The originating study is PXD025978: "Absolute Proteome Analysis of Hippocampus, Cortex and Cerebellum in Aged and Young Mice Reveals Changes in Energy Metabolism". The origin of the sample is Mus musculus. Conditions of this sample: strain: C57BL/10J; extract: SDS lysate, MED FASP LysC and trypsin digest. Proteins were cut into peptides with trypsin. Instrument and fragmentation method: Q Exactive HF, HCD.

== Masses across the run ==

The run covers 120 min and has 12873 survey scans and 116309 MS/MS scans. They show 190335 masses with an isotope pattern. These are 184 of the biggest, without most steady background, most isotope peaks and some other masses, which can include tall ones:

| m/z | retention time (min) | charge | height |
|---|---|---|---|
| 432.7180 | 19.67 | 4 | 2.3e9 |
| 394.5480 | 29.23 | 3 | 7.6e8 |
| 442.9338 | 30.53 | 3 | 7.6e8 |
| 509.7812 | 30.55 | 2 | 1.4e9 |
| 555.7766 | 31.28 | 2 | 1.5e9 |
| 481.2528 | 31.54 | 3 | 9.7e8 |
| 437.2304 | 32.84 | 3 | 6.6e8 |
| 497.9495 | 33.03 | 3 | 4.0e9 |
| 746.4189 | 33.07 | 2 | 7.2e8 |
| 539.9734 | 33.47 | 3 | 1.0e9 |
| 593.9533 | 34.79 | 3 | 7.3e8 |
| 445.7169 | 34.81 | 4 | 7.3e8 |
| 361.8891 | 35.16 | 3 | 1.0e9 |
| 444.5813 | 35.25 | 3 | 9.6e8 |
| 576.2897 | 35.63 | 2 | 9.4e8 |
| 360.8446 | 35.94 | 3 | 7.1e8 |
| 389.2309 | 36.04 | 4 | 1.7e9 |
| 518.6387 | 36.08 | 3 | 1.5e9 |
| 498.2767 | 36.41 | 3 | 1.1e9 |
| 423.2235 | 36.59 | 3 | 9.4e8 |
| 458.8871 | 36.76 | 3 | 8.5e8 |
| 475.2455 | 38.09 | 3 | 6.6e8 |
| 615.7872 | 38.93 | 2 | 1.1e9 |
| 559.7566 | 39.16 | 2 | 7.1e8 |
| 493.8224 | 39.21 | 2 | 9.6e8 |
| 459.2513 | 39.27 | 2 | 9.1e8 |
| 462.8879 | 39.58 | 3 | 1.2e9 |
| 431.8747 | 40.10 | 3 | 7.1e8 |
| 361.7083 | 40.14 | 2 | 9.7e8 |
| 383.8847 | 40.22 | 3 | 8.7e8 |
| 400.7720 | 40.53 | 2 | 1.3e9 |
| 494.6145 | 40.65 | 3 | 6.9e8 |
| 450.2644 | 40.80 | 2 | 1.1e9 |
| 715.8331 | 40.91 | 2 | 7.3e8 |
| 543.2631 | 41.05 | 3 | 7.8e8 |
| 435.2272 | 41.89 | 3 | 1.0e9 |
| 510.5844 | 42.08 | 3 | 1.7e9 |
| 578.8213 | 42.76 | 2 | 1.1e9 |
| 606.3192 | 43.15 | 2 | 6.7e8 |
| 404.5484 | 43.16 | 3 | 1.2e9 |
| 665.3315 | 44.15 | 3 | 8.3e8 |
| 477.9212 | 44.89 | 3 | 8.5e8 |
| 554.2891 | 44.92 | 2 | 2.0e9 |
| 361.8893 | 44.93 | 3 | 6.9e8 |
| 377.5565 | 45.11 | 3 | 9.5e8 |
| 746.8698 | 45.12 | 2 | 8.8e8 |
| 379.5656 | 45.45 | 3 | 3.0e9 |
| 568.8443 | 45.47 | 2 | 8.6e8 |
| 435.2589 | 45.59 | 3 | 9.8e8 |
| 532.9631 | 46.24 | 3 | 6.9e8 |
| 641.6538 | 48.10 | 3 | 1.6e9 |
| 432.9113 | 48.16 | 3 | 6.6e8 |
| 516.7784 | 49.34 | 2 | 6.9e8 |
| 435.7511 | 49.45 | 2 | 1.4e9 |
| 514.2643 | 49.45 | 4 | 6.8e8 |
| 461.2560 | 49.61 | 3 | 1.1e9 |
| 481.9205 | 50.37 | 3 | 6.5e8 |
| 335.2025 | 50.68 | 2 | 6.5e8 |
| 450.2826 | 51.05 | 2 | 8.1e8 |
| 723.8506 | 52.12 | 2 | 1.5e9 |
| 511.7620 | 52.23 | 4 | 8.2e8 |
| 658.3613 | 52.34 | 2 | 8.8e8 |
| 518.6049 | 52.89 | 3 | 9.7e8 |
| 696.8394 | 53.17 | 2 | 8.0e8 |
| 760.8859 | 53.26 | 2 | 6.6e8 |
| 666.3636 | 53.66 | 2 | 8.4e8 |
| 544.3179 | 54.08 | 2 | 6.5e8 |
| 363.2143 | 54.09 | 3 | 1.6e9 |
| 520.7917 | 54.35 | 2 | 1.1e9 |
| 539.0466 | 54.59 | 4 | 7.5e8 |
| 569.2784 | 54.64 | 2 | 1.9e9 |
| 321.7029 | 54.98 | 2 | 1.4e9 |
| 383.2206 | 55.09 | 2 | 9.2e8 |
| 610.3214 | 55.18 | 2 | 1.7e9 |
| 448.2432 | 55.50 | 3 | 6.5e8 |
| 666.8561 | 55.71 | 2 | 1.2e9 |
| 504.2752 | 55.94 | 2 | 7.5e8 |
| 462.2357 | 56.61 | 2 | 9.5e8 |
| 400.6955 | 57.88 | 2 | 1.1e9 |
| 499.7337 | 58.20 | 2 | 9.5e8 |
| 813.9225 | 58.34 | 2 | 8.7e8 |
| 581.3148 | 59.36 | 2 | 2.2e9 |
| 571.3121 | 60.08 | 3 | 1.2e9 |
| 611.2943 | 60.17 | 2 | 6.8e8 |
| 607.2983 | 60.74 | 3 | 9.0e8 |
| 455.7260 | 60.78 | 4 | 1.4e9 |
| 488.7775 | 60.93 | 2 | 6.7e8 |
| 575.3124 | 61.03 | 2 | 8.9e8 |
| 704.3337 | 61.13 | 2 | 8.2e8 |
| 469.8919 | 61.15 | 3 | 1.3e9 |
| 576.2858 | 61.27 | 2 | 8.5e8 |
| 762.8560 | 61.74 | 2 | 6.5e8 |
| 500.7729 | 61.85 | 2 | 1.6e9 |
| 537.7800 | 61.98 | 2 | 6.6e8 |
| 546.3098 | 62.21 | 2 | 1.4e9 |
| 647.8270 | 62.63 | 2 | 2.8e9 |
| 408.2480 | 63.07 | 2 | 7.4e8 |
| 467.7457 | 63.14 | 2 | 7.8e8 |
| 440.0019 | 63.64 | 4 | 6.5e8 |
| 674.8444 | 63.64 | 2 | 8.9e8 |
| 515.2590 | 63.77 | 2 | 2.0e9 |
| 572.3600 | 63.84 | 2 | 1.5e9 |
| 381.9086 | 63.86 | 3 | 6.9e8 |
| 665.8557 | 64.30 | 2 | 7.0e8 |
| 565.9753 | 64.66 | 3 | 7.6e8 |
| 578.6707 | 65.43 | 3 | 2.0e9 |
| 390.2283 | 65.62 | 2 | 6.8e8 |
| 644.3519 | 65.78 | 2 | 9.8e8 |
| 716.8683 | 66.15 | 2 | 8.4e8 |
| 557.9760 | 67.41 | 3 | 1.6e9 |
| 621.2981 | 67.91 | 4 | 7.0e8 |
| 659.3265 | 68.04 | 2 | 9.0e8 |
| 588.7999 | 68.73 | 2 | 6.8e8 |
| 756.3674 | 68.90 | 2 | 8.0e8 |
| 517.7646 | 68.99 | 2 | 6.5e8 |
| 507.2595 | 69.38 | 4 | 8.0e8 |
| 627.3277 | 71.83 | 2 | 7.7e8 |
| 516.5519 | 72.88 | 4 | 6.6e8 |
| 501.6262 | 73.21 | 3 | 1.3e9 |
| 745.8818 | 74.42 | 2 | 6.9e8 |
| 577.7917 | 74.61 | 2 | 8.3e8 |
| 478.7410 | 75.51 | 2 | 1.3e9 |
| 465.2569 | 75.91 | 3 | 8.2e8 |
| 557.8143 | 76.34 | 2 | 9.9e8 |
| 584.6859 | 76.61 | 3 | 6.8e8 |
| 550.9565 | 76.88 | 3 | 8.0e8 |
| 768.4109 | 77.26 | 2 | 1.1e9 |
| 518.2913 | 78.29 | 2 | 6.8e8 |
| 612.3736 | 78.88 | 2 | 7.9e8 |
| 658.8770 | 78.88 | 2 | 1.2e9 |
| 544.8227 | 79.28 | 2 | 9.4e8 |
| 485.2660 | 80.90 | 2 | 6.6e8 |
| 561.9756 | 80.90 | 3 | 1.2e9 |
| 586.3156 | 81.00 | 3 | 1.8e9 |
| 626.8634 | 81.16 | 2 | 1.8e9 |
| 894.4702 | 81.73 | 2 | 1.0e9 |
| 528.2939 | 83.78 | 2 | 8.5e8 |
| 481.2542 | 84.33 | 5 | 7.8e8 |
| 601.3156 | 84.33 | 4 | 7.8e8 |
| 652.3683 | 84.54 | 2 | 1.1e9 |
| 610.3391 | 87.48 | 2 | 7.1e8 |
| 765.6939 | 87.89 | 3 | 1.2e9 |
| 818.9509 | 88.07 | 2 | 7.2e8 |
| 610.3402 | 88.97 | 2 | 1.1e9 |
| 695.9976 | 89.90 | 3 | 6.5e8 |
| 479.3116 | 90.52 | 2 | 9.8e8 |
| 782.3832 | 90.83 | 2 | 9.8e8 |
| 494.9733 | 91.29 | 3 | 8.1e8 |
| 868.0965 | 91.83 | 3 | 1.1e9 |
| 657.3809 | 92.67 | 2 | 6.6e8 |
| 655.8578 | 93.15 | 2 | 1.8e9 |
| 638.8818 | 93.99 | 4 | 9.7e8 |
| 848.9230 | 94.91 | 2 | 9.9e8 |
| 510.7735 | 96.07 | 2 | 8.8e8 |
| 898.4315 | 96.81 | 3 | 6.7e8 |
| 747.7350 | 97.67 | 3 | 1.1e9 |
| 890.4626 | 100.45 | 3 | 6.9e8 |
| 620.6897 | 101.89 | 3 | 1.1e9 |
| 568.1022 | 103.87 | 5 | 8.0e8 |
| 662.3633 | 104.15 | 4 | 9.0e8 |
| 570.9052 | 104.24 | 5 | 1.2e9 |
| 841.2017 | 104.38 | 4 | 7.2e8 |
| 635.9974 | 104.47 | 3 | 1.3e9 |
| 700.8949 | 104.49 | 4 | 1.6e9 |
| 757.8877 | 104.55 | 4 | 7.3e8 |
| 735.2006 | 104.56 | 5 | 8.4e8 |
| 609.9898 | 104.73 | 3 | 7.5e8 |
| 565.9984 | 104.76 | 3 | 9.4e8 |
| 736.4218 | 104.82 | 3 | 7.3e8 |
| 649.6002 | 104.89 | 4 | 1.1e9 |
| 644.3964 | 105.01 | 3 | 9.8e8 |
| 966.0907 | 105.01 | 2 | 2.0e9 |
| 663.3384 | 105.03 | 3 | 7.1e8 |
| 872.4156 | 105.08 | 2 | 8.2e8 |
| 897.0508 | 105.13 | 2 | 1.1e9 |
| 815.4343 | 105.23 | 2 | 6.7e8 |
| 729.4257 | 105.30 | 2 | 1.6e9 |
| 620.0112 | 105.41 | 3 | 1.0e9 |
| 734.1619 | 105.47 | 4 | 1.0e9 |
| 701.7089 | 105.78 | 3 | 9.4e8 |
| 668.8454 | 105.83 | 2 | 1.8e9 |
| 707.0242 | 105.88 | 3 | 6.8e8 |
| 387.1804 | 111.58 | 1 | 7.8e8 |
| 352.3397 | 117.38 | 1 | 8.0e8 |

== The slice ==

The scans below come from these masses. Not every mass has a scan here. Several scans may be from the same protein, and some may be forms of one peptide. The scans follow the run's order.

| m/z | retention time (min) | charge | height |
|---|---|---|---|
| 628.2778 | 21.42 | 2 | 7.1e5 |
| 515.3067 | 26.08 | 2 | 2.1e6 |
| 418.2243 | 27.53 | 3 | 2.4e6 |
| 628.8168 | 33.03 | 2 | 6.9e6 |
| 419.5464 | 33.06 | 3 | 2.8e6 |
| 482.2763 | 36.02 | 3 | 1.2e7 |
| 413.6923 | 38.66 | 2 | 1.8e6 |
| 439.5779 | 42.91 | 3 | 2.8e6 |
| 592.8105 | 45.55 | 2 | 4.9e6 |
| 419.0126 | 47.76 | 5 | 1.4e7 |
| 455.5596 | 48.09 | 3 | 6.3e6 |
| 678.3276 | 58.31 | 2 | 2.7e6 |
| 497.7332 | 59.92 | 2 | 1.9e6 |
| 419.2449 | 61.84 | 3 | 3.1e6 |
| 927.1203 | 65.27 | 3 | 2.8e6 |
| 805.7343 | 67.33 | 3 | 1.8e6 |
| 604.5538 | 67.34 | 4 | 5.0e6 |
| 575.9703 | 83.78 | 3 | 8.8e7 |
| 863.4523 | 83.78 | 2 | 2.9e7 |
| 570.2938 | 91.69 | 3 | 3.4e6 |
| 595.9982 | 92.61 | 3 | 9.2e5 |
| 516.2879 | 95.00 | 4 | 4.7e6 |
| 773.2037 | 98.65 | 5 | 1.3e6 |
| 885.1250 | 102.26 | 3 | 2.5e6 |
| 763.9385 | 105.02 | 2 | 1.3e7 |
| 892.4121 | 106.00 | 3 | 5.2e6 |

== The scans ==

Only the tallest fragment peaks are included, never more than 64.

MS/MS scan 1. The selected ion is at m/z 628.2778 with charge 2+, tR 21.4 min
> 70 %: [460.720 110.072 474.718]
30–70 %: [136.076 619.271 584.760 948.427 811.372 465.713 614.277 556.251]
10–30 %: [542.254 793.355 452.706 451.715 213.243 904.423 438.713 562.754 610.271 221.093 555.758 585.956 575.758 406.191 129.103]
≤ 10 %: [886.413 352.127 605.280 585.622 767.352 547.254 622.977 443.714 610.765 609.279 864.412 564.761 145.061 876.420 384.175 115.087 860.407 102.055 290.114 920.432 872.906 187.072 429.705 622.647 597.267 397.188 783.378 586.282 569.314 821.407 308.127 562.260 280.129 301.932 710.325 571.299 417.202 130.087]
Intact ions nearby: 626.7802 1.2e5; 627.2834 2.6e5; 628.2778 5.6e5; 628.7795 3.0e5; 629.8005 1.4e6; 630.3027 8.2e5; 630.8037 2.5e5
Fragment annotation: nothing assigned
Best candidate: no peptide assigned

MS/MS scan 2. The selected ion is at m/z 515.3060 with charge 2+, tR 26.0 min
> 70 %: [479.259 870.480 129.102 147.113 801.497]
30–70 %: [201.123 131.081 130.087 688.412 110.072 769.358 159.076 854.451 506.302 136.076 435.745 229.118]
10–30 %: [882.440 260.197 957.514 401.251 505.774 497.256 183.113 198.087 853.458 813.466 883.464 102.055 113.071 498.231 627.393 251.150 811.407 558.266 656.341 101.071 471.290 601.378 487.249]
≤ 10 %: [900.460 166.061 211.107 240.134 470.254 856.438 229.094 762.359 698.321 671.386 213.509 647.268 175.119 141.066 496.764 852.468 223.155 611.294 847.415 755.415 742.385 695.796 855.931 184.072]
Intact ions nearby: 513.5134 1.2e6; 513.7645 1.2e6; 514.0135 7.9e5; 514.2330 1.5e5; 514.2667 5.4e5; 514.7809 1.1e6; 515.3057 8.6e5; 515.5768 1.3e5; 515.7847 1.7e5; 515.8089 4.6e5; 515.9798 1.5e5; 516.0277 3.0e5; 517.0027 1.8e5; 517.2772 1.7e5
Fragment annotation: y(1)-18 129.10; y(1) 147.11; y(7) 801.50; a(2) 201.12; y(1)-17 130.09; y(6) 688.41; precursor-18(2+) 506.30; b(2) 229.12; y(7)(2+) 401.25; a(1) 102.06; Imm-Q 101.07; y(5) 601.38; b(2)-18 211.11; y(6)-17 671.39
Best candidate: EVLSARVQK
ID confidence: moderate, 70%
Next best: none
Source protein: Mitofusin-2 (Mfn2, Q80U63), if the peptide is right

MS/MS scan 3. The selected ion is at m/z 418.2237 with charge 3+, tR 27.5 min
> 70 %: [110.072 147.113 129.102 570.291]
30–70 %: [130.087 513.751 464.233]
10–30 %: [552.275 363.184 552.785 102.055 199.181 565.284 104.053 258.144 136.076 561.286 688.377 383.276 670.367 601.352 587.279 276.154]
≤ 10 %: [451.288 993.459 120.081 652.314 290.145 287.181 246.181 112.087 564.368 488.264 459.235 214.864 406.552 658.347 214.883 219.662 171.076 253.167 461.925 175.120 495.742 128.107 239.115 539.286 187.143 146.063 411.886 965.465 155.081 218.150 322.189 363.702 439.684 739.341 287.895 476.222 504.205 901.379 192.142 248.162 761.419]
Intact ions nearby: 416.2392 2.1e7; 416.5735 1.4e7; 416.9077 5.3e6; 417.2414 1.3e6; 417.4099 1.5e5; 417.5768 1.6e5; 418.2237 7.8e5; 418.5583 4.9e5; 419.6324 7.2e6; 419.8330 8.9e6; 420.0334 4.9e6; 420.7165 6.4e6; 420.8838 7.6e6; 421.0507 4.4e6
Fragment annotation: y(1) 147.11; y(1)-18 129.10; y(10)(2+) 570.29; y(1)-17 130.09; y(9)(2+) 513.75; y(4) 464.23; y(3) 363.18; Imm-E 102.06; a(2) 199.18; y(5) 565.28; Imm-M 104.05; y(2)-18 258.14; y(10)-18(2+) 561.29; b(6) 688.38; b(3) 383.28; b(6)-18 670.37; b(5) 601.35; y(2) 276.15; y(6) 652.31; Imm-R-17 112.09; internal LRMS 488.26; y(7) 739.34; b(3)(2+) 192.14
Best candidate: LLRMSSTTSEK
ID confidence: very high, 99%
Next best: none
Source protein: G protein-activated inward rectifier potassium channel 1 (Kcnj3, P63250)

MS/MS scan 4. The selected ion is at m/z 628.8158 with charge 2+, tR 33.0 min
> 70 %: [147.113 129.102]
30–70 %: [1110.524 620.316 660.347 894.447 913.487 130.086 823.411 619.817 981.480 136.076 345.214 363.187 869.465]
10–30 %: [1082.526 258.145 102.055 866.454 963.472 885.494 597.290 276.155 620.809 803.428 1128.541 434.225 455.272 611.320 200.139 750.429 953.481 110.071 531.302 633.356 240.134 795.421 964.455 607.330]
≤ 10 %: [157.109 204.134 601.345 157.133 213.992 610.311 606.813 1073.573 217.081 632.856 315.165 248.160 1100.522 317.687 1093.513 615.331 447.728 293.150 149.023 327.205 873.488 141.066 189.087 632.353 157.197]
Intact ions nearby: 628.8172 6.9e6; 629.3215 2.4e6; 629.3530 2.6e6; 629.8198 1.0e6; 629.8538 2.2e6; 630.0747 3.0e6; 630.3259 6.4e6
Fragment annotation: y(1) 147.11; y(1)-18 129.10; b(9) 1110.52; precursor-18(2+) isotope 620.32; b(5) 660.35; b(7) 894.45; y(1)-17 130.09; b(6) 823.41; precursor-18(2+) 619.82; b(8) 981.48; Imm-Y 136.08; y(3) 363.19; a(9) 1082.53; y(2)-18 258.15; Imm-E 102.06; a(7) 866.45; b(8)-18 963.47; y(5) 597.29; y(2) 276.16; y(4) 434.23; a(8) 953.48; b(4) 531.30; b(8)-17 964.46; internal SE 217.08; y(9) 1100.52; b(7)(2+) 447.73; internal SE-28 189.09; a(5) 632.35
Best candidate: RQFVEYASEK
ID confidence: very high, 99%
Next best: none
Source protein: Mitofusin-2 (Mfn2, Q80U63)

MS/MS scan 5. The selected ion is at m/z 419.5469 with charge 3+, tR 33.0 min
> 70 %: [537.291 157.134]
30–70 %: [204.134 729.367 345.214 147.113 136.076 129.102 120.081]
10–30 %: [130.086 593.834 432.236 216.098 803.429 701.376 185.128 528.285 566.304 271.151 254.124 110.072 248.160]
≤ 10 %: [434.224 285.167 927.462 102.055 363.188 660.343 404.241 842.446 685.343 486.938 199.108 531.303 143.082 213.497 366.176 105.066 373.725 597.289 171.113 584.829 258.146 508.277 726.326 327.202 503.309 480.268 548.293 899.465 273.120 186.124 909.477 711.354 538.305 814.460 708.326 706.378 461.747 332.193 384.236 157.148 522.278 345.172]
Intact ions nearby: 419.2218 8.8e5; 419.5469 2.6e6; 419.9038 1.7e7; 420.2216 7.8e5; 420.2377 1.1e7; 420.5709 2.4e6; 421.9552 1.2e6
Same neutral mass as scan 4, in a different charge state and at about the same time. Recurring here: that scan's b(4), b(5), y(1), y(3), y(4) and y(5).
Fragment annotation: y(1) 147.11; Imm-Y 136.08; y(1)-18 129.10; Imm-F 120.08; y(1)-17 130.09; b(3) 432.24; y(4) 434.22; b(2) 285.17; Imm-E 102.06; y(3) 363.19; b(5) 660.34; a(3) 404.24; b(4) 531.30; y(5) 597.29; y(2)-18 258.15; y(6) 726.33; a(4) 503.31; y(6)-18 708.33
Best candidate: RQFVEYASEK
ID confidence: very high, 99%
Next best: none
Source protein: Mitofusin-2 (Mfn2, Q80U63)

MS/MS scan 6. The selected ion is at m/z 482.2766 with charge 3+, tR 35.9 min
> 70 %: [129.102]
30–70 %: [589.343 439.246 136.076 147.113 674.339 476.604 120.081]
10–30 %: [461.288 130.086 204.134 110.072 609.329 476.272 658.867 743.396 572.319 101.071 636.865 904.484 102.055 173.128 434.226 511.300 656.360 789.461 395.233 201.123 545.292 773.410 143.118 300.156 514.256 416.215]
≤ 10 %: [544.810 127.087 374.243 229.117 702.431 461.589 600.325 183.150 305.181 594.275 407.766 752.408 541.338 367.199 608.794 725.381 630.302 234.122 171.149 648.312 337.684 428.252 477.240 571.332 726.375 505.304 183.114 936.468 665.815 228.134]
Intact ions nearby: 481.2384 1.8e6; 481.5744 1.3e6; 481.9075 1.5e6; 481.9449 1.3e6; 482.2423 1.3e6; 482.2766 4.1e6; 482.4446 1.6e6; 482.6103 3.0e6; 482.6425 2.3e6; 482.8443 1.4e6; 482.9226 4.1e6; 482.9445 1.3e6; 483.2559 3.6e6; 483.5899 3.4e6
Fragment annotation: y(1)-18 129.10; y(5) 589.34; y(1) 147.11; precursor-17(3+) 476.60; y(4) 461.29; y(1)-17 130.09; y(11)(2+) 609.33; precursor-18(3+) 476.27; y(12)(2+) 658.87; b(7) 743.40; y(5)-17 572.32; Imm-Q 101.07; y(8) 904.48; Imm-E 102.06; b(6) 656.36; y(7) 789.46; y(7)(2+) 395.23; y(2)-17 201.12; internal VEA 300.16; internal SLQS 416.22; y(10)(2+) 544.81; y(6) 702.43; y(11)-18(2+) 600.33; b(5) 541.34; b(7)-18 725.38; b(4) 428.25; y(5)-18 571.33; b(7)-17 726.38
Best candidate: KVEALDSLQSRAK
ID confidence: very high, 99%
Next best: none
Source protein: Mitofusin-2 (Mfn2, Q80U63)

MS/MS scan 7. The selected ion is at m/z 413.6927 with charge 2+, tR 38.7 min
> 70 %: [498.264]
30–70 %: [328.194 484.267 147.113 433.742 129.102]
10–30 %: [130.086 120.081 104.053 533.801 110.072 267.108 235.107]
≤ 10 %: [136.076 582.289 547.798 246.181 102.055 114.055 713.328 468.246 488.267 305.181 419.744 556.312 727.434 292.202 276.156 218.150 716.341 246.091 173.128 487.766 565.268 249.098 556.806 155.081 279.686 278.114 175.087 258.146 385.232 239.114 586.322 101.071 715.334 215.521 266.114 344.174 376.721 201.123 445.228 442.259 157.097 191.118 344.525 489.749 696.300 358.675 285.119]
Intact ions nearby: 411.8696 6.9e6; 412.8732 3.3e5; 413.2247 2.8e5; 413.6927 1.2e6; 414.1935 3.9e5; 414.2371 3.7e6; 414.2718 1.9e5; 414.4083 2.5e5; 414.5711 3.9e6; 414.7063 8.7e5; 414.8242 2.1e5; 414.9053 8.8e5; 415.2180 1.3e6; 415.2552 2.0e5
Fragment annotation: y(1) 147.11; y(1)-18 129.10; y(1)-17 130.09; Imm-M 104.05; Imm-Y 136.08; y(5) 582.29; b(1) 114.06; y(6) 713.33; y(4) 468.25; y(3) 305.18; y(2) 218.15; y(2)-17 201.12; y(6)-17 696.30
Best candidate: (+42.01)-AMNYSAK
ID confidence: very high, 99%
Next best: none
Source protein: Cell cycle control protein 50A (Tmem30a, Q8VEK0)

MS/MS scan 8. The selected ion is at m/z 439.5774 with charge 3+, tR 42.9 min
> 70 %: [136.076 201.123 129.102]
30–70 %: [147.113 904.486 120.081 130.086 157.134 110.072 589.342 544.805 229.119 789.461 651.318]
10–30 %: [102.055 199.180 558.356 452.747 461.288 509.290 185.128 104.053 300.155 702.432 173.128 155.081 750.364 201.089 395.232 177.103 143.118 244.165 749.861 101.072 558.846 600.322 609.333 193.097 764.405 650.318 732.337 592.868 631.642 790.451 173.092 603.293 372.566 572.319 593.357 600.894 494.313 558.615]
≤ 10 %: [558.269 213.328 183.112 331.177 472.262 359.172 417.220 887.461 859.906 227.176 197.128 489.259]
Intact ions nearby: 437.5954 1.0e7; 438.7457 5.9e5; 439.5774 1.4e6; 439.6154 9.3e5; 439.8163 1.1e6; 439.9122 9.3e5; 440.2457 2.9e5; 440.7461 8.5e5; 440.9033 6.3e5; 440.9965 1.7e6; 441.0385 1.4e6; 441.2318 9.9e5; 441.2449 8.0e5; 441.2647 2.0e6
Against scan 6, the neutral mass is about 128.10 Da lighter. The peaks in common include that scan's y(4), y(5), y(6), y(7), y(7)(2+), y(8), y(10)(2+) and y(11)(2+). Shifted by that mass: scan 6's b(4) to 300.16 (b(3) here).
Fragment annotation: a(2) 201.12; y(1)-18 129.10; y(1) 147.11; y(8) 904.49; y(1)-17 130.09; y(5) 589.34; y(10)(2+) 544.81; b(2) 229.12; y(7) 789.46; Imm-E 102.06; y(8)(2+) 452.75; y(4) 461.29; y(9)(2+) 509.29; b(3) 300.16; y(6) 702.43; y(7)(2+) 395.23; Imm-Q 101.07; y(11)-18(2+) 600.32; y(11)(2+) 609.33; y(5)-17 572.32; y(8)-17 887.46
Best candidate: VEALDSLQSRAK
ID confidence: very high, 99%
Next best: none
Source protein: Mitofusin-2 (Mfn2, Q80U63)

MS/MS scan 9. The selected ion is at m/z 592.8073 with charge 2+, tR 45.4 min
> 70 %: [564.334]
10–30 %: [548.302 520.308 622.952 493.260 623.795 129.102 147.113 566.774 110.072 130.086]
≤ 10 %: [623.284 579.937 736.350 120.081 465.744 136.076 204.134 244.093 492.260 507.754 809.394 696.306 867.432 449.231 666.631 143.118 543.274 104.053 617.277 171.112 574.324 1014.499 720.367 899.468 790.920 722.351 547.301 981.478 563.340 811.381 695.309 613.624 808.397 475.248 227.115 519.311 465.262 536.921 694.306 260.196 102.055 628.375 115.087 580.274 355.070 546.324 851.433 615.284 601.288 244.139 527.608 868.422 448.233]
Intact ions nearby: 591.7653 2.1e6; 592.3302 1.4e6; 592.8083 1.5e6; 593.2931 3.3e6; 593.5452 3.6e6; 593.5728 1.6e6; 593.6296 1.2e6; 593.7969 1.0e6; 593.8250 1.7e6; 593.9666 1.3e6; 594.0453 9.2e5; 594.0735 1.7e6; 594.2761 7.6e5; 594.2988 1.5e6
Fragment annotation: y(1)-18 129.10; y(1) 147.11; y(1)-17 130.09; Imm-F 120.08; y(2) 204.13; y(9)(2+) 507.75; y(8) 867.43; a(2) 143.12; y(10)(2+) 543.27; b(2) 171.11; y(9) 1014.50; y(7) 720.37; b(9) 981.48
Best candidate: VAFFGRTSN(+0.98)GK
ID confidence: high, 90%
Next best: none
Source protein: Mitofusin-2 (Mfn2, Q80U63)

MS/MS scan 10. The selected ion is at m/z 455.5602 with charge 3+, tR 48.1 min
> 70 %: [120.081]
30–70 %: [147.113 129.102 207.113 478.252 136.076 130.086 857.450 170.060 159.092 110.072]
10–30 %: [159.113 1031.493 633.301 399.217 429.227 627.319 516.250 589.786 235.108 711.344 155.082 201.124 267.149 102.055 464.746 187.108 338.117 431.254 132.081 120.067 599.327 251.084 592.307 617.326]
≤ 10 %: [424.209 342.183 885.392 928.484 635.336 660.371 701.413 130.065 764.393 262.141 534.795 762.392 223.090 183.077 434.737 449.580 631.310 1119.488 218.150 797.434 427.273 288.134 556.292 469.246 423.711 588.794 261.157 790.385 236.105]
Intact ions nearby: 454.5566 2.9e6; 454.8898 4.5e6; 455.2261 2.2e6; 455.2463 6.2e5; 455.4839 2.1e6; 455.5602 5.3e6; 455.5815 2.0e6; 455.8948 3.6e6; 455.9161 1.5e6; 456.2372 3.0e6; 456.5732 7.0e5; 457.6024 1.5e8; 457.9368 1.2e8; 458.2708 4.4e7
Fragment annotation: Imm-F 120.08; y(1) 147.11; y(1)-18 129.10; y(1)-17 130.09; y(7) 857.45; a(2) 159.11; y(9) 1031.49; y(11)(2+) 633.30; y(7)(2+) 429.23; y(9)(2+) 516.25; y(10)(2+) 589.79; internal PDRNLD 711.34; y(8)(2+) 464.75; b(2) 187.11; internal SFC 338.12; y(8) 928.48; y(2) 262.14
Best candidate: VSFCAPDRNLDK
ID confidence: very high, 99%
Next best: none
Source protein: Numb-like protein (Numbl, O08919)

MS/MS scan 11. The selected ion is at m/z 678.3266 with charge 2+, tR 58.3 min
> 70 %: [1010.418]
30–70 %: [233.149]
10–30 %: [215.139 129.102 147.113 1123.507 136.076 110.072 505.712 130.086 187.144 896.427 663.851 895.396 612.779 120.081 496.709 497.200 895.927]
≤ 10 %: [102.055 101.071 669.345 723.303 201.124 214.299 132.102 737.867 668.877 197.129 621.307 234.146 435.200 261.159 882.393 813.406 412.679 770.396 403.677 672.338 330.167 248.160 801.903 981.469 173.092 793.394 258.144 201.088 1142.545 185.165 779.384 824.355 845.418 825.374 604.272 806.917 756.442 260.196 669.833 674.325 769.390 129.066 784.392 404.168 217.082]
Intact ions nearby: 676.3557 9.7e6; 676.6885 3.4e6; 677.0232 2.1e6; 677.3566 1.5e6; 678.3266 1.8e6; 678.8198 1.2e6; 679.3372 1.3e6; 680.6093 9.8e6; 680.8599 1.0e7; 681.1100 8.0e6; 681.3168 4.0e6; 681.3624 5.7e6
Fragment annotation: b(9) 1010.42; y(2) 233.15; y(2)-18 215.14; b(10) 1123.51; Imm-Y 136.08; b(9)(2+) 505.71; b(8) 895.40; b(11)(2+) 612.78; b(9)-18(2+) 496.71; b(9)-17(2+) 497.20; b(6) 723.30; y(1) 132.10; b(3) 435.20; b(7)(2+) 412.68; b(7)-18(2+) 403.68; internal DIT 330.17; internal TA 173.09; b(7) 824.36; b(11)-17(2+) 604.27; b(7)-17(2+) 404.17
Best candidate: YRN(+0.98)SSNTADITI
ID confidence: high, 90%
Next best: YRNSSN(+0.98)TADITI, very low, 5%
Source protein: Cell cycle control protein 50A (Tmem30a, Q8VEK0)

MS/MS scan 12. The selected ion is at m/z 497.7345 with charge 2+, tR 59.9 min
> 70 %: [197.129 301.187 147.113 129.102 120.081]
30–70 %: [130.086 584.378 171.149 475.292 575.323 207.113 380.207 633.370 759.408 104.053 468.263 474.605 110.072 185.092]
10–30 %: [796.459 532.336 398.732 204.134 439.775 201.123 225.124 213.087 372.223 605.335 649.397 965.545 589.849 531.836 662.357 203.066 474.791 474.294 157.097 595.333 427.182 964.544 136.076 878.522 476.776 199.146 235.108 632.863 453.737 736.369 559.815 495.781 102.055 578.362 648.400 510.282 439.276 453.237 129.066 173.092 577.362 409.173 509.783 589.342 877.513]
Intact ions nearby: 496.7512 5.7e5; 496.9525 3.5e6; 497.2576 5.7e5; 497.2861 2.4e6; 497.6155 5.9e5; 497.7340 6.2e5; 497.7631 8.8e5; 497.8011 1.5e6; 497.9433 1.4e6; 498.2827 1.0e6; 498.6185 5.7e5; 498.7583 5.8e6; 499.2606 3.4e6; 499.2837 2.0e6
Fragment annotation: y(1) 147.11; y(1)-18 129.10; y(1)-17 130.09; Imm-M 104.05; y(5) 605.34; y(4) 474.29; y(6) 736.37; a(1) 102.06
Best candidate: EEMMDIVK
ID confidence: high, 90%
Next best: none
Source protein: A-type potassium channel modulatory protein KCNIP1 (Kcnip1, Q9JJ57)

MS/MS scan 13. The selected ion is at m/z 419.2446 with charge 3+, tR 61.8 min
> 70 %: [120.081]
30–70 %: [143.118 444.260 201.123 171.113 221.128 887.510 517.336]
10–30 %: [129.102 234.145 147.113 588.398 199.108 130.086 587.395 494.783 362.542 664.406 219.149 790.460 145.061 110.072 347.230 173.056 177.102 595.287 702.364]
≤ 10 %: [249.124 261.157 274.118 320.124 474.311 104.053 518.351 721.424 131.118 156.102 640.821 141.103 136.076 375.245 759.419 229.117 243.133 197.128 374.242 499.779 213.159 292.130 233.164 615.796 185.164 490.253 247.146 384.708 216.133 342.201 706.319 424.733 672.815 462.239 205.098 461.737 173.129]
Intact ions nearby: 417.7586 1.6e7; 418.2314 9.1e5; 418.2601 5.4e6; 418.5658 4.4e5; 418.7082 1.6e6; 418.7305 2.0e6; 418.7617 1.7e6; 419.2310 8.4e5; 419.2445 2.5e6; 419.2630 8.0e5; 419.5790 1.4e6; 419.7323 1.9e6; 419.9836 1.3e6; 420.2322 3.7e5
Fragment annotation: a(2) 143.12; y(7)(2+) 444.26; b(2) 171.11; y(7) 887.51; y(1)-18 129.10; y(1) 147.11; y(1)-17 130.09; y(8)(2+) 494.78; y(9)(3+) 362.54; y(6) 790.46
Best candidate: GLPTPTVRWTK
ID confidence: very high, 99%
Next best: none
Source protein: Basal cell adhesion molecule (Bcam, Q9R069)

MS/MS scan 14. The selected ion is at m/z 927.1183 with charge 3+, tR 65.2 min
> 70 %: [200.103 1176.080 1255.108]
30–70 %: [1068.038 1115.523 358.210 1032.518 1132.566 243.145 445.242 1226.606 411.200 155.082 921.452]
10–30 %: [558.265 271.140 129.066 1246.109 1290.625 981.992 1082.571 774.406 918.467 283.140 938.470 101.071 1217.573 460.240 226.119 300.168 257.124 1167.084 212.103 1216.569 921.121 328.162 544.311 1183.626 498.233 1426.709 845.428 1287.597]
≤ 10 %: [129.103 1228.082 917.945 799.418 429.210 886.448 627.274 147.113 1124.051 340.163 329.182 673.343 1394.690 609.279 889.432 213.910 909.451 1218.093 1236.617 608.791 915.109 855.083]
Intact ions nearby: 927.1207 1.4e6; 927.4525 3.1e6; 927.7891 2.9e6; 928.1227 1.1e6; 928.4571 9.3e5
Fragment annotation: b(3) 200.10; y(22)(2+) 1176.08; y(24)(2+) 1255.11; y(20)(2+) 1068.04; y(10) 1115.52; y(3) 358.21; y(19)(2+) 1032.52; y(21)(2+) 1132.57; y(2)-18 243.15; y(4) 445.24; y(23)(2+) 1226.61; b(6)-18 411.20; precursor-17(3+) 921.45; y(10)(2+) 558.27; b(4) 271.14; b(2) 129.07; y(24)-18(2+) 1246.11; y(25)(2+) 1290.63; y(18)(2+) 981.99; y(7) 774.41; y(17)(2+) 938.47; a(2) 101.07; y(11) isotope 1217.57; a(5) 300.17; internal GAAG 257.12; internal PN 212.10; y(11) 1216.57; precursor-18(3+) 921.12; b(5) 328.16; y(5) 544.31; b(7)-18 498.23; y(15)(2+) 845.43; y(12) 1287.60; y(1)-18 129.10; b(6) 429.21; y(16)-17(2+) 886.45; b(8)-18 627.27; y(1) 147.11; y(21)-17(2+) 1124.05; y(8) 889.43; y(23)-17(2+) 1218.09; y(11)(2+) 608.79
Best candidate: AGAAGTSEATSSVRVFATPEDTEVSPNK
ID confidence: very high, 99%
Next best: none
Source protein: Basal cell adhesion molecule (Bcam, Q9R069)

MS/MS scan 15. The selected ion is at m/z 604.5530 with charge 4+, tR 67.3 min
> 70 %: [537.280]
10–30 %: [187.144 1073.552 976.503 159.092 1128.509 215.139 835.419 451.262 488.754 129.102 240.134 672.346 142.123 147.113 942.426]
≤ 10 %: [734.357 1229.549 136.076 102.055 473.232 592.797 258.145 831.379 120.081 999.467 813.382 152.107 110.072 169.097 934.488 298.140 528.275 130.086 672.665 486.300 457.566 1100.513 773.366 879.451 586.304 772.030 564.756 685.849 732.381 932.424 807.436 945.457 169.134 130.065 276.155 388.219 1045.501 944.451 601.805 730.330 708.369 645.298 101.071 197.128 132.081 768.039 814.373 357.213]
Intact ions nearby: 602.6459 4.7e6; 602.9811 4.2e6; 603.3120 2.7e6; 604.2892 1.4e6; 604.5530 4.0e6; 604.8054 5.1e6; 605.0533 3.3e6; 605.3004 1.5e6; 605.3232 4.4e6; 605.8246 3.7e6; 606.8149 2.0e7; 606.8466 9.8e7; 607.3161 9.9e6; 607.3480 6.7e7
Fragment annotation: y(9)(2+) 537.28; a(2) 187.14; y(9) 1073.55; y(8) 976.50; Imm-W 159.09; b(2) 215.14; y(8)(2+) 488.75; y(1)-18 129.10; y(1) 147.11; y(19)(3+) 734.36; Imm-E 102.06; y(10)-18(2+) 592.80; Imm-F 120.08; y(15)-18(2+) 813.38; internal PA 169.10; internal PAE 298.14; y(9)-18(2+) 528.28; y(1)-17 130.09; y(12)(3+) 457.57; y(7) 879.45; y(5)-17 586.30; y(12)(2+) 685.85; y(6) 732.38; b(8) isotope 945.46; b(9) 1045.50; b(8) 944.45; y(10)(2+) 601.81; Imm-Q 101.07; b(2)-18 197.13; y(20)(3+) 768.04
Best candidate: LTWSQRGDTPAEPPFEGRGWK
ID confidence: very high, 99%
Next best: none
Source protein: Basal cell adhesion molecule (Bcam, Q9R069)

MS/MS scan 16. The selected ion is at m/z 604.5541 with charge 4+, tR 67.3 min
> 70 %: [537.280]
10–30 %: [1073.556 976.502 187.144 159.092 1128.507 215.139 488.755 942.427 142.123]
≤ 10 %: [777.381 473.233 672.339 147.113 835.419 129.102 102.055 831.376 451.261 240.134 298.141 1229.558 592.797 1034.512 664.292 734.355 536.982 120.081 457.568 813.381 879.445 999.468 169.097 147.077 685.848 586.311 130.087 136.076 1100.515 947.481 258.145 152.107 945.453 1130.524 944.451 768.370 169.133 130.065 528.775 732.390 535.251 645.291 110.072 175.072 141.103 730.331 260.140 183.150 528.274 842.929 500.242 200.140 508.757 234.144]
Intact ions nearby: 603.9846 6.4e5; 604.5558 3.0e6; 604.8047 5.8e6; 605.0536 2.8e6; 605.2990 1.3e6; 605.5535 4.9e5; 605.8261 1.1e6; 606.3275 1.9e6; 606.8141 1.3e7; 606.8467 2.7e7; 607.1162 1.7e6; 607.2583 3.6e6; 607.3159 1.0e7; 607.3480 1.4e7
The same precursor as scan 15 and at about the same time. Shared peaks include scan 15's y(7), y(8), y(8)(2+), y(9), y(9)(2+), y(12)(2+), y(12)(3+) and y(19)(3+).
Fragment annotation: y(9)(2+) 537.28; y(9) 1073.56; y(8) 976.50; a(2) 187.14; Imm-W 159.09; b(2) 215.14; y(8)(2+) 488.76; y(1) 147.11; y(1)-18 129.10; Imm-E 102.06; internal PAE 298.14; y(10)-18(2+) 592.80; y(19)(3+) 734.36; Imm-F 120.08; y(12)(3+) 457.57; y(15)-18(2+) 813.38; y(7) 879.45; y(18)-17(2+) 999.47; internal PA 169.10; y(12)(2+) 685.85; y(5)-17 586.31; y(1)-17 130.09; b(8) isotope 945.45; b(8) 944.45; y(9)-17(2+) 528.78; y(6) 732.39; internal PA-28 141.10; y(9)-18(2+) 528.27
Best candidate: LTWSQRGDTPAEPPFEGRGWK
ID confidence: high, 90%
Next best: none
Source protein: Basal cell adhesion molecule (Bcam, Q9R069)
Probably co-isolated: SSSGLLEWDSK (2+), giving b(2) 175.07; y(2) 234.14; y(4) 535.25; y(5) 664.29; y(6) 777.38; y(8) 947.48; y(9) 1034.51

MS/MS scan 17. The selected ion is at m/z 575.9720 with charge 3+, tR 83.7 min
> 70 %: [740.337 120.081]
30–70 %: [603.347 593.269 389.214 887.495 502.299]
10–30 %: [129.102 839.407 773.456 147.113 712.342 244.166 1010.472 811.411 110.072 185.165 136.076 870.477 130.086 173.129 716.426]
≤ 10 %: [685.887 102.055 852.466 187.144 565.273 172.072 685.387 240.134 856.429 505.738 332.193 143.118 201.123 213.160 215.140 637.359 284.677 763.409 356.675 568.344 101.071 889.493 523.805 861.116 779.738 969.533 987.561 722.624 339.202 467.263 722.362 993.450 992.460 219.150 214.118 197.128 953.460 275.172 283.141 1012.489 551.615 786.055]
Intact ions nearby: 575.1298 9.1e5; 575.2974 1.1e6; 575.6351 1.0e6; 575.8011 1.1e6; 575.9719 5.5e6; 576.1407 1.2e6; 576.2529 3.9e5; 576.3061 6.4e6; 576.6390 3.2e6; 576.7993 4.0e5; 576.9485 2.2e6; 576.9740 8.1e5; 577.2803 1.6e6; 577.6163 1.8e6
Fragment annotation: b(6) 740.34; Imm-F 120.08; y(6) 603.35; b(5) 593.27; y(4) 389.21; y(9) 887.50; y(5) 502.30; y(1)-18 129.10; b(7) 839.41; y(8) 773.46; y(1) 147.11; a(6) 712.34; b(9) 1010.47; a(7) 811.41; y(9)-17 870.48; y(1)-17 130.09; y(7) 716.43; internal LT-28 187.14; a(5) 565.27; internal NG 172.07; b(9)(2+) 505.74; y(3) 332.19; internal LT 215.14; Imm-Q 101.07; y(10)-17 969.53; b(9)-17 993.45; b(9)-18 992.46; internal VN 214.12; internal LT-18 197.13; y(2) 275.17
Best candidate: DRSSFFVNGLTLGGQK
ID confidence: very high, 99%
Next best: none
Source protein: Profilin-1 (Pfn1, P62962)

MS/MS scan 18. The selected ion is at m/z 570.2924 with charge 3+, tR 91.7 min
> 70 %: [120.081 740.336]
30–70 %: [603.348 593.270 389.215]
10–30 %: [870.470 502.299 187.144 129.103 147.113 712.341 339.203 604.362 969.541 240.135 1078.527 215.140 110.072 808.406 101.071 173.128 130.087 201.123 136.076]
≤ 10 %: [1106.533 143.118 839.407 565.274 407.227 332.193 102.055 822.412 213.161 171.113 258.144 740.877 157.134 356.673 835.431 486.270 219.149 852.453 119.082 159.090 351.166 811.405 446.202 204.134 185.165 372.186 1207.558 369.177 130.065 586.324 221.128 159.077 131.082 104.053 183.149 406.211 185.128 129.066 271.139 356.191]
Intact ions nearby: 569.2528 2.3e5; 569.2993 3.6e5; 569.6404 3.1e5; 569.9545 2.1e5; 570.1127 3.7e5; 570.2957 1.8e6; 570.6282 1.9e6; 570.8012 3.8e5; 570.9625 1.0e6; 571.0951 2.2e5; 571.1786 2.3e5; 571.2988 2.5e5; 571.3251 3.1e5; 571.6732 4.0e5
Compared with scan 17, this peptide measures about 17.04 Da lighter. The peaks in common include scan 17's b(5), b(6), b(7), y(1), y(3), y(4), y(5) and y(6). Shifted by that mass: scan 17's y(9) to 870.47.
Fragment annotation: Imm-F 120.08; b(6) 740.34; y(6) 603.35; b(5) 593.27; y(4) 389.22; y(9) 870.47; y(5) 502.30; internal LT-28 187.14; y(1)-18 129.10; y(1) 147.11; a(6) 712.34; y(10) 969.54; a(10) 1078.53; internal LT 215.14; Imm-Q 101.07; y(1)-17 130.09; b(10) 1106.53; internal GL-28 143.12; b(7) 839.41; a(5) 565.27; y(3) 332.19; internal GL 171.11; y(2)-17 258.14; y(9)-18 852.45; b(4) 446.20; y(4)-17 372.19; internal N(-17.03)GLT 369.18; y(6)-17 586.32; internal LGGQ 356.19
Best candidate: DRSSFFVN(-17.03)GLTLGGQK
ID confidence: moderate, 70%
Next best: none
Source protein: Profilin-1 (Pfn1, P62962), if the peptide is right

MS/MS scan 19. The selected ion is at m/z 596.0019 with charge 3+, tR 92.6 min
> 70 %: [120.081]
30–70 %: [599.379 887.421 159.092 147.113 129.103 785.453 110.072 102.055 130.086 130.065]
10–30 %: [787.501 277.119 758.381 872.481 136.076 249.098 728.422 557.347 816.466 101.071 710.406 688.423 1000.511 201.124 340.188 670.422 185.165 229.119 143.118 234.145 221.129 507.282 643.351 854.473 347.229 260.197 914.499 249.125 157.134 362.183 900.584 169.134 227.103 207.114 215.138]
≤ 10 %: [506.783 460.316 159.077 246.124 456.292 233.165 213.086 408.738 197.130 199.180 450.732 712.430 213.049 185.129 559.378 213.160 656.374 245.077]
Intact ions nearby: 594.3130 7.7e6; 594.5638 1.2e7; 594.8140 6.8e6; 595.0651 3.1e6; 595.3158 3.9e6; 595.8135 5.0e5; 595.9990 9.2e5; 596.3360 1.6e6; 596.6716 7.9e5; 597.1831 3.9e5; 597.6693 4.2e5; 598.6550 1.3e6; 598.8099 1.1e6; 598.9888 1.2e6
Fragment annotation: b(2)-17(2+) 120.08; y(5) 599.38; Imm-W 159.09; y(1) 147.11; y(1)-18 129.10; b(7) 785.45; Imm-E 102.06; y(1)-17 130.09; b(8) 872.48; y(6) 728.42; b(5) 557.35; y(6)-18 710.41; internal PEL 340.19; b(6) 670.42; b(8)-18 854.47; y(2) 260.20; y(7) 914.50; b(4) 456.29
Best candidate: VRSLTLDSWEPELLK
ID confidence: high, 90%
Next best: none
Source protein: Arf-GAP with coiled-coil, ANK repeat and PH domain-containing protein (Acap3, Q6NXL5)

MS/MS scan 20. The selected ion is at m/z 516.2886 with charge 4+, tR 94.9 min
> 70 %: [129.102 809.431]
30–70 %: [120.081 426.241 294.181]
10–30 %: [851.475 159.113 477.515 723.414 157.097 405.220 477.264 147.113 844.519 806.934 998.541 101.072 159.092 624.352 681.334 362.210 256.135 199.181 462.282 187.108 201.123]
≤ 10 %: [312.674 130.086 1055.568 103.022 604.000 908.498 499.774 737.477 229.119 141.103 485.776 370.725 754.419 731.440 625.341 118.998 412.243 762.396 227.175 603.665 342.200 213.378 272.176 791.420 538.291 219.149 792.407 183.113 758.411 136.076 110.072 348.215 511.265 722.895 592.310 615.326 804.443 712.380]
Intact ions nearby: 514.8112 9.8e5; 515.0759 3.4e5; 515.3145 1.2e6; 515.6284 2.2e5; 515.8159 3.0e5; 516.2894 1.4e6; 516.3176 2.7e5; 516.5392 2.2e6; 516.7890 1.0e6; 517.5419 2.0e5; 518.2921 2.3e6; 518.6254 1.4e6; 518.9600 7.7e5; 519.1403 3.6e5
Fragment annotation: a(2) 129.10; y(6) 809.43; Imm-F 120.08; y(2) 294.18; y(16)(4+) isotope 477.52; b(2) 157.10; y(6)(2+) 405.22; y(16)(4+) 477.26; y(1) 147.11; Imm-Q 101.07; internal DI-28 201.12; y(1)-17 130.09; y(8) 1055.57; y(15)(3+) isotope 604.00; y(7) 908.50; internal DI 229.12; y(15)(3+) 603.67; y(6)-18 791.42; y(6)-17 792.41; internal PAARD 511.27; y(5) 712.38
Best candidate: GVPAARDIVQFVPFRDFK
ID confidence: very high, 99%
Next best: none
Source protein: Copine-6 (Cpne6, Q9Z140)

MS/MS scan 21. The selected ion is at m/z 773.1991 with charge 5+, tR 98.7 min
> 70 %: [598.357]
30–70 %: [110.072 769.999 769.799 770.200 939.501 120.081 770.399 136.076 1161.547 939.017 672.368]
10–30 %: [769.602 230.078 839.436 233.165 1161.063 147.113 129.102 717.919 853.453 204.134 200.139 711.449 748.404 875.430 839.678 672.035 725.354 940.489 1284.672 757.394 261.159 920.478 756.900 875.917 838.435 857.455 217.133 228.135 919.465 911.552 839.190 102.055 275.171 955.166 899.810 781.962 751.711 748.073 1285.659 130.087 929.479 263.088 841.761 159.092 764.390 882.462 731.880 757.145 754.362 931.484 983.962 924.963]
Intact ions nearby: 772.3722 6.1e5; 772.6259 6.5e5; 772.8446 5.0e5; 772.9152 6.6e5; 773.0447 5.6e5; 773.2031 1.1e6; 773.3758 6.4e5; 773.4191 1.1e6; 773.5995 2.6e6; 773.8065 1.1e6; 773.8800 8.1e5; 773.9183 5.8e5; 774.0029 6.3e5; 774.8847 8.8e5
Fragment annotation: Imm-H 110.07; precursor-17(5+) isotope 770.00; precursor-17(5+) 769.80; precursor-17(5+) 2nd isotope 770.20; Imm-F 120.08; precursor-17(5+) 3rd isotope 770.40; Imm-Y 136.08; b(14)(2+) 939.02; b(15)(3+) isotope 672.37; precursor-18(5+) 769.60; y(1) 147.11; y(1)-18 129.10; b(11)(2+) 717.92; y(2) 204.13; b(17)(3+) isotope 748.40; y(17)(2+) 875.43; b(15)(3+) 672.04; y(7) 725.35; y(8) 838.44; Imm-E 102.06; y(3) 275.17; b(17)(3+) 748.07; y(1)-17 130.09; b(23)(3+) 929.48; Imm-W 159.09; y(15)(2+) 754.36; y(18)(2+) 924.96
Best candidate: FFLRYRPLILDQWQHVELSDGTAHTITDAYAGK
ID confidence: high, 90%
Next best: none
Source protein: Ciliary neurotrophic factor receptor subunit alpha (Cntfr, O88507)

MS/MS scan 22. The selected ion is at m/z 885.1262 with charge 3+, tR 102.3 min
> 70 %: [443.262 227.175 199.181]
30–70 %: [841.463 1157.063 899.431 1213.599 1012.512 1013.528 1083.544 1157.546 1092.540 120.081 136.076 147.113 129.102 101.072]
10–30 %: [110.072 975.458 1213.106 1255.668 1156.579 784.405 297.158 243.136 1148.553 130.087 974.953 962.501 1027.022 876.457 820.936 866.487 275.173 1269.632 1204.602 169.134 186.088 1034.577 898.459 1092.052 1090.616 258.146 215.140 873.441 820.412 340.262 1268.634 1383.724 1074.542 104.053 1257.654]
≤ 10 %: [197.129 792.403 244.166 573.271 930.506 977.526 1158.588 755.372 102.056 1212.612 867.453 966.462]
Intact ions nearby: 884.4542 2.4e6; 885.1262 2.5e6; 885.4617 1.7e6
Fragment annotation: nothing assigned
Best candidate: no reliable match

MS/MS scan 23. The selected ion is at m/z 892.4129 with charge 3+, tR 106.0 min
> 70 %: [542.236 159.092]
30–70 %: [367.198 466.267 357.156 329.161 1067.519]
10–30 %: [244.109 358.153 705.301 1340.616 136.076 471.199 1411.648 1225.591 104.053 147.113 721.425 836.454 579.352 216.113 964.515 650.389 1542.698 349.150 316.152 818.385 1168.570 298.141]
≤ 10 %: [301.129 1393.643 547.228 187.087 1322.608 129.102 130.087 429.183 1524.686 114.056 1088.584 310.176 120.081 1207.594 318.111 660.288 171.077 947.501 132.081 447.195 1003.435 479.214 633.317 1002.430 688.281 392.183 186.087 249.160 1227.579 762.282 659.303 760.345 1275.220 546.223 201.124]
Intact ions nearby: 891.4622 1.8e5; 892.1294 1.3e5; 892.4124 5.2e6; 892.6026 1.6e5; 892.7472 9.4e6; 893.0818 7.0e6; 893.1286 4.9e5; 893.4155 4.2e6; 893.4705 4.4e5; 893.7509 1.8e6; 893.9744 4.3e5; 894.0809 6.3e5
Fragment annotation: b(5) 542.24; Imm-W 159.09; y(3) 367.20; y(4) 466.27; b(3) 357.16; a(3) 329.16; y(10) 1067.52; internal GW 244.11; internal GWN 358.15; b(6) 705.30; y(13) 1340.62; Imm-Y 136.08; b(4) 471.20; y(14) 1411.65; y(12) 1225.59; Imm-M 104.05; y(1) 147.11; y(7) 721.43; y(8) 836.45; y(5) 579.35; internal GW-28 216.11; y(9) 964.52; y(6) 650.39; y(15) 1542.70; internal NAY 349.15; internal IDS 316.15; b(7) 818.39; y(11) 1168.57; internal IDS-18 298.14; internal WN 301.13; y(14)-18 1393.64; y(13)-18 1322.61; y(1)-18 129.10; y(1)-17 130.09; y(15)-18 1524.69; b(1) 114.06; y(2) 310.18; internal MAD 318.11; b(2) 171.08; internal DSLM 447.20; b(9)-18 isotope 1003.44; internal YIDS 479.21; b(9)-18 1002.43; internal YID 392.18; internal NA 186.09; internal SL 201.12
Best candidate: (+42.01)-AGWNAYIDSLMADGTCQDAAIVGYK
ID confidence: very high, 99%
Next best: none
Source protein: Profilin-1 (Pfn1, P62962)

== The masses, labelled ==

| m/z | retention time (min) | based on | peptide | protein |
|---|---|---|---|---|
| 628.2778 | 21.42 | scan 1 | unknown | - |
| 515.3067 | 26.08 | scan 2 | EVLSARVQK (uncertain) | Mfn2, if the peptide is right |
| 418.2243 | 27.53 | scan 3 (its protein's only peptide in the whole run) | LLRMSSTTSEK | Kcnj3 (rests on one peptide) |
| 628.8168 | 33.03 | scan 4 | RQFVEYASEK | Mfn2 |
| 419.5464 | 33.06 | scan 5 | RQFVEYASEK | Mfn2 |
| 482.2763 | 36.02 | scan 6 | KVEALDSLQSRAK | Mfn2 |
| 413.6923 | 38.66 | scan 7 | (+42.01)-AMNYSAK | Tmem30a |
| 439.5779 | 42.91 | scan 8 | VEALDSLQSRAK | Mfn2 |
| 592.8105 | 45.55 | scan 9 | VAFFGRTSN(+0.98)GK | Mfn2 |
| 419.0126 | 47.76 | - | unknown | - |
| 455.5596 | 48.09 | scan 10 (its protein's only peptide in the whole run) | VSFCAPDRNLDK | Numbl (rests on one peptide) |
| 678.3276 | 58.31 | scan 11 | YRN(+0.98)SSNTADITI (site uncertain) | Tmem30a |
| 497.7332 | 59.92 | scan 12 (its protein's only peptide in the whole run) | EEMMDIVK | Kcnip1 (rests on one peptide) |
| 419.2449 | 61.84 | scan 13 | GLPTPTVRWTK | Bcam |
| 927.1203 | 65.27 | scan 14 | AGAAGTSEATSSVRVFATPEDTEVSPNK | Bcam |
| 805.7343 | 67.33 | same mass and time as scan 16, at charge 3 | LTWSQRGDTPAEPPFEGRGWK | Bcam |
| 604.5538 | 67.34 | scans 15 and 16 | LTWSQRGDTPAEPPFEGRGWK | Bcam |
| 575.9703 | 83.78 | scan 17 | DRSSFFVNGLTLGGQK | Pfn1 |
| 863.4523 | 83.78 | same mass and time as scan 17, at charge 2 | DRSSFFVNGLTLGGQK | Pfn1 |
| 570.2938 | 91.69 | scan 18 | DRSSFFVN(-17.03)GLTLGGQK (uncertain) | Pfn1, if the peptide is right |
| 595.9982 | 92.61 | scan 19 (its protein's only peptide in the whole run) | VRSLTLDSWEPELLK | Acap3 (rests on one peptide) |
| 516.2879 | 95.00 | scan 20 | GVPAARDIVQFVPFRDFK | Cpne6 |
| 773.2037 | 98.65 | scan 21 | FFLRYRPLILDQWQHVELSDGTAHTITDAYAGK | Cntfr |
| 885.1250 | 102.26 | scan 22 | unknown | - |
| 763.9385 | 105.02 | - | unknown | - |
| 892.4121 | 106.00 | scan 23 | (+42.01)-AGWNAYIDSLMADGTCQDAAIVGYK | Pfn1 |

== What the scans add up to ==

- Scans 4, 5, 6, 8 and 9: 4 peptides of Mitofusin-2 (Mfn2, Q80U63). These scans cover residues 99-109, 663-672 and 720-732 of its 757 residues. Scan 2 may belong here too.
- Scans 7 and 11: 2 peptides of Cell cycle control protein 50A (Tmem30a, Q8VEK0). These scans cover residues 2-8 and 353-364 of its 364 residues.
- Scans 13, 14, 15 and 16: 3 peptides of Basal cell adhesion molecule (Bcam, Q9R069). These scans cover residues 122-149, 382-392 and 477-497 of its 622 residues.
- Scans 17 and 23: 2 peptides of Profilin-1 (Pfn1, P62962). These scans cover residues 2-26 and 55-70 of its 140 residues. Scan 18 may belong here too.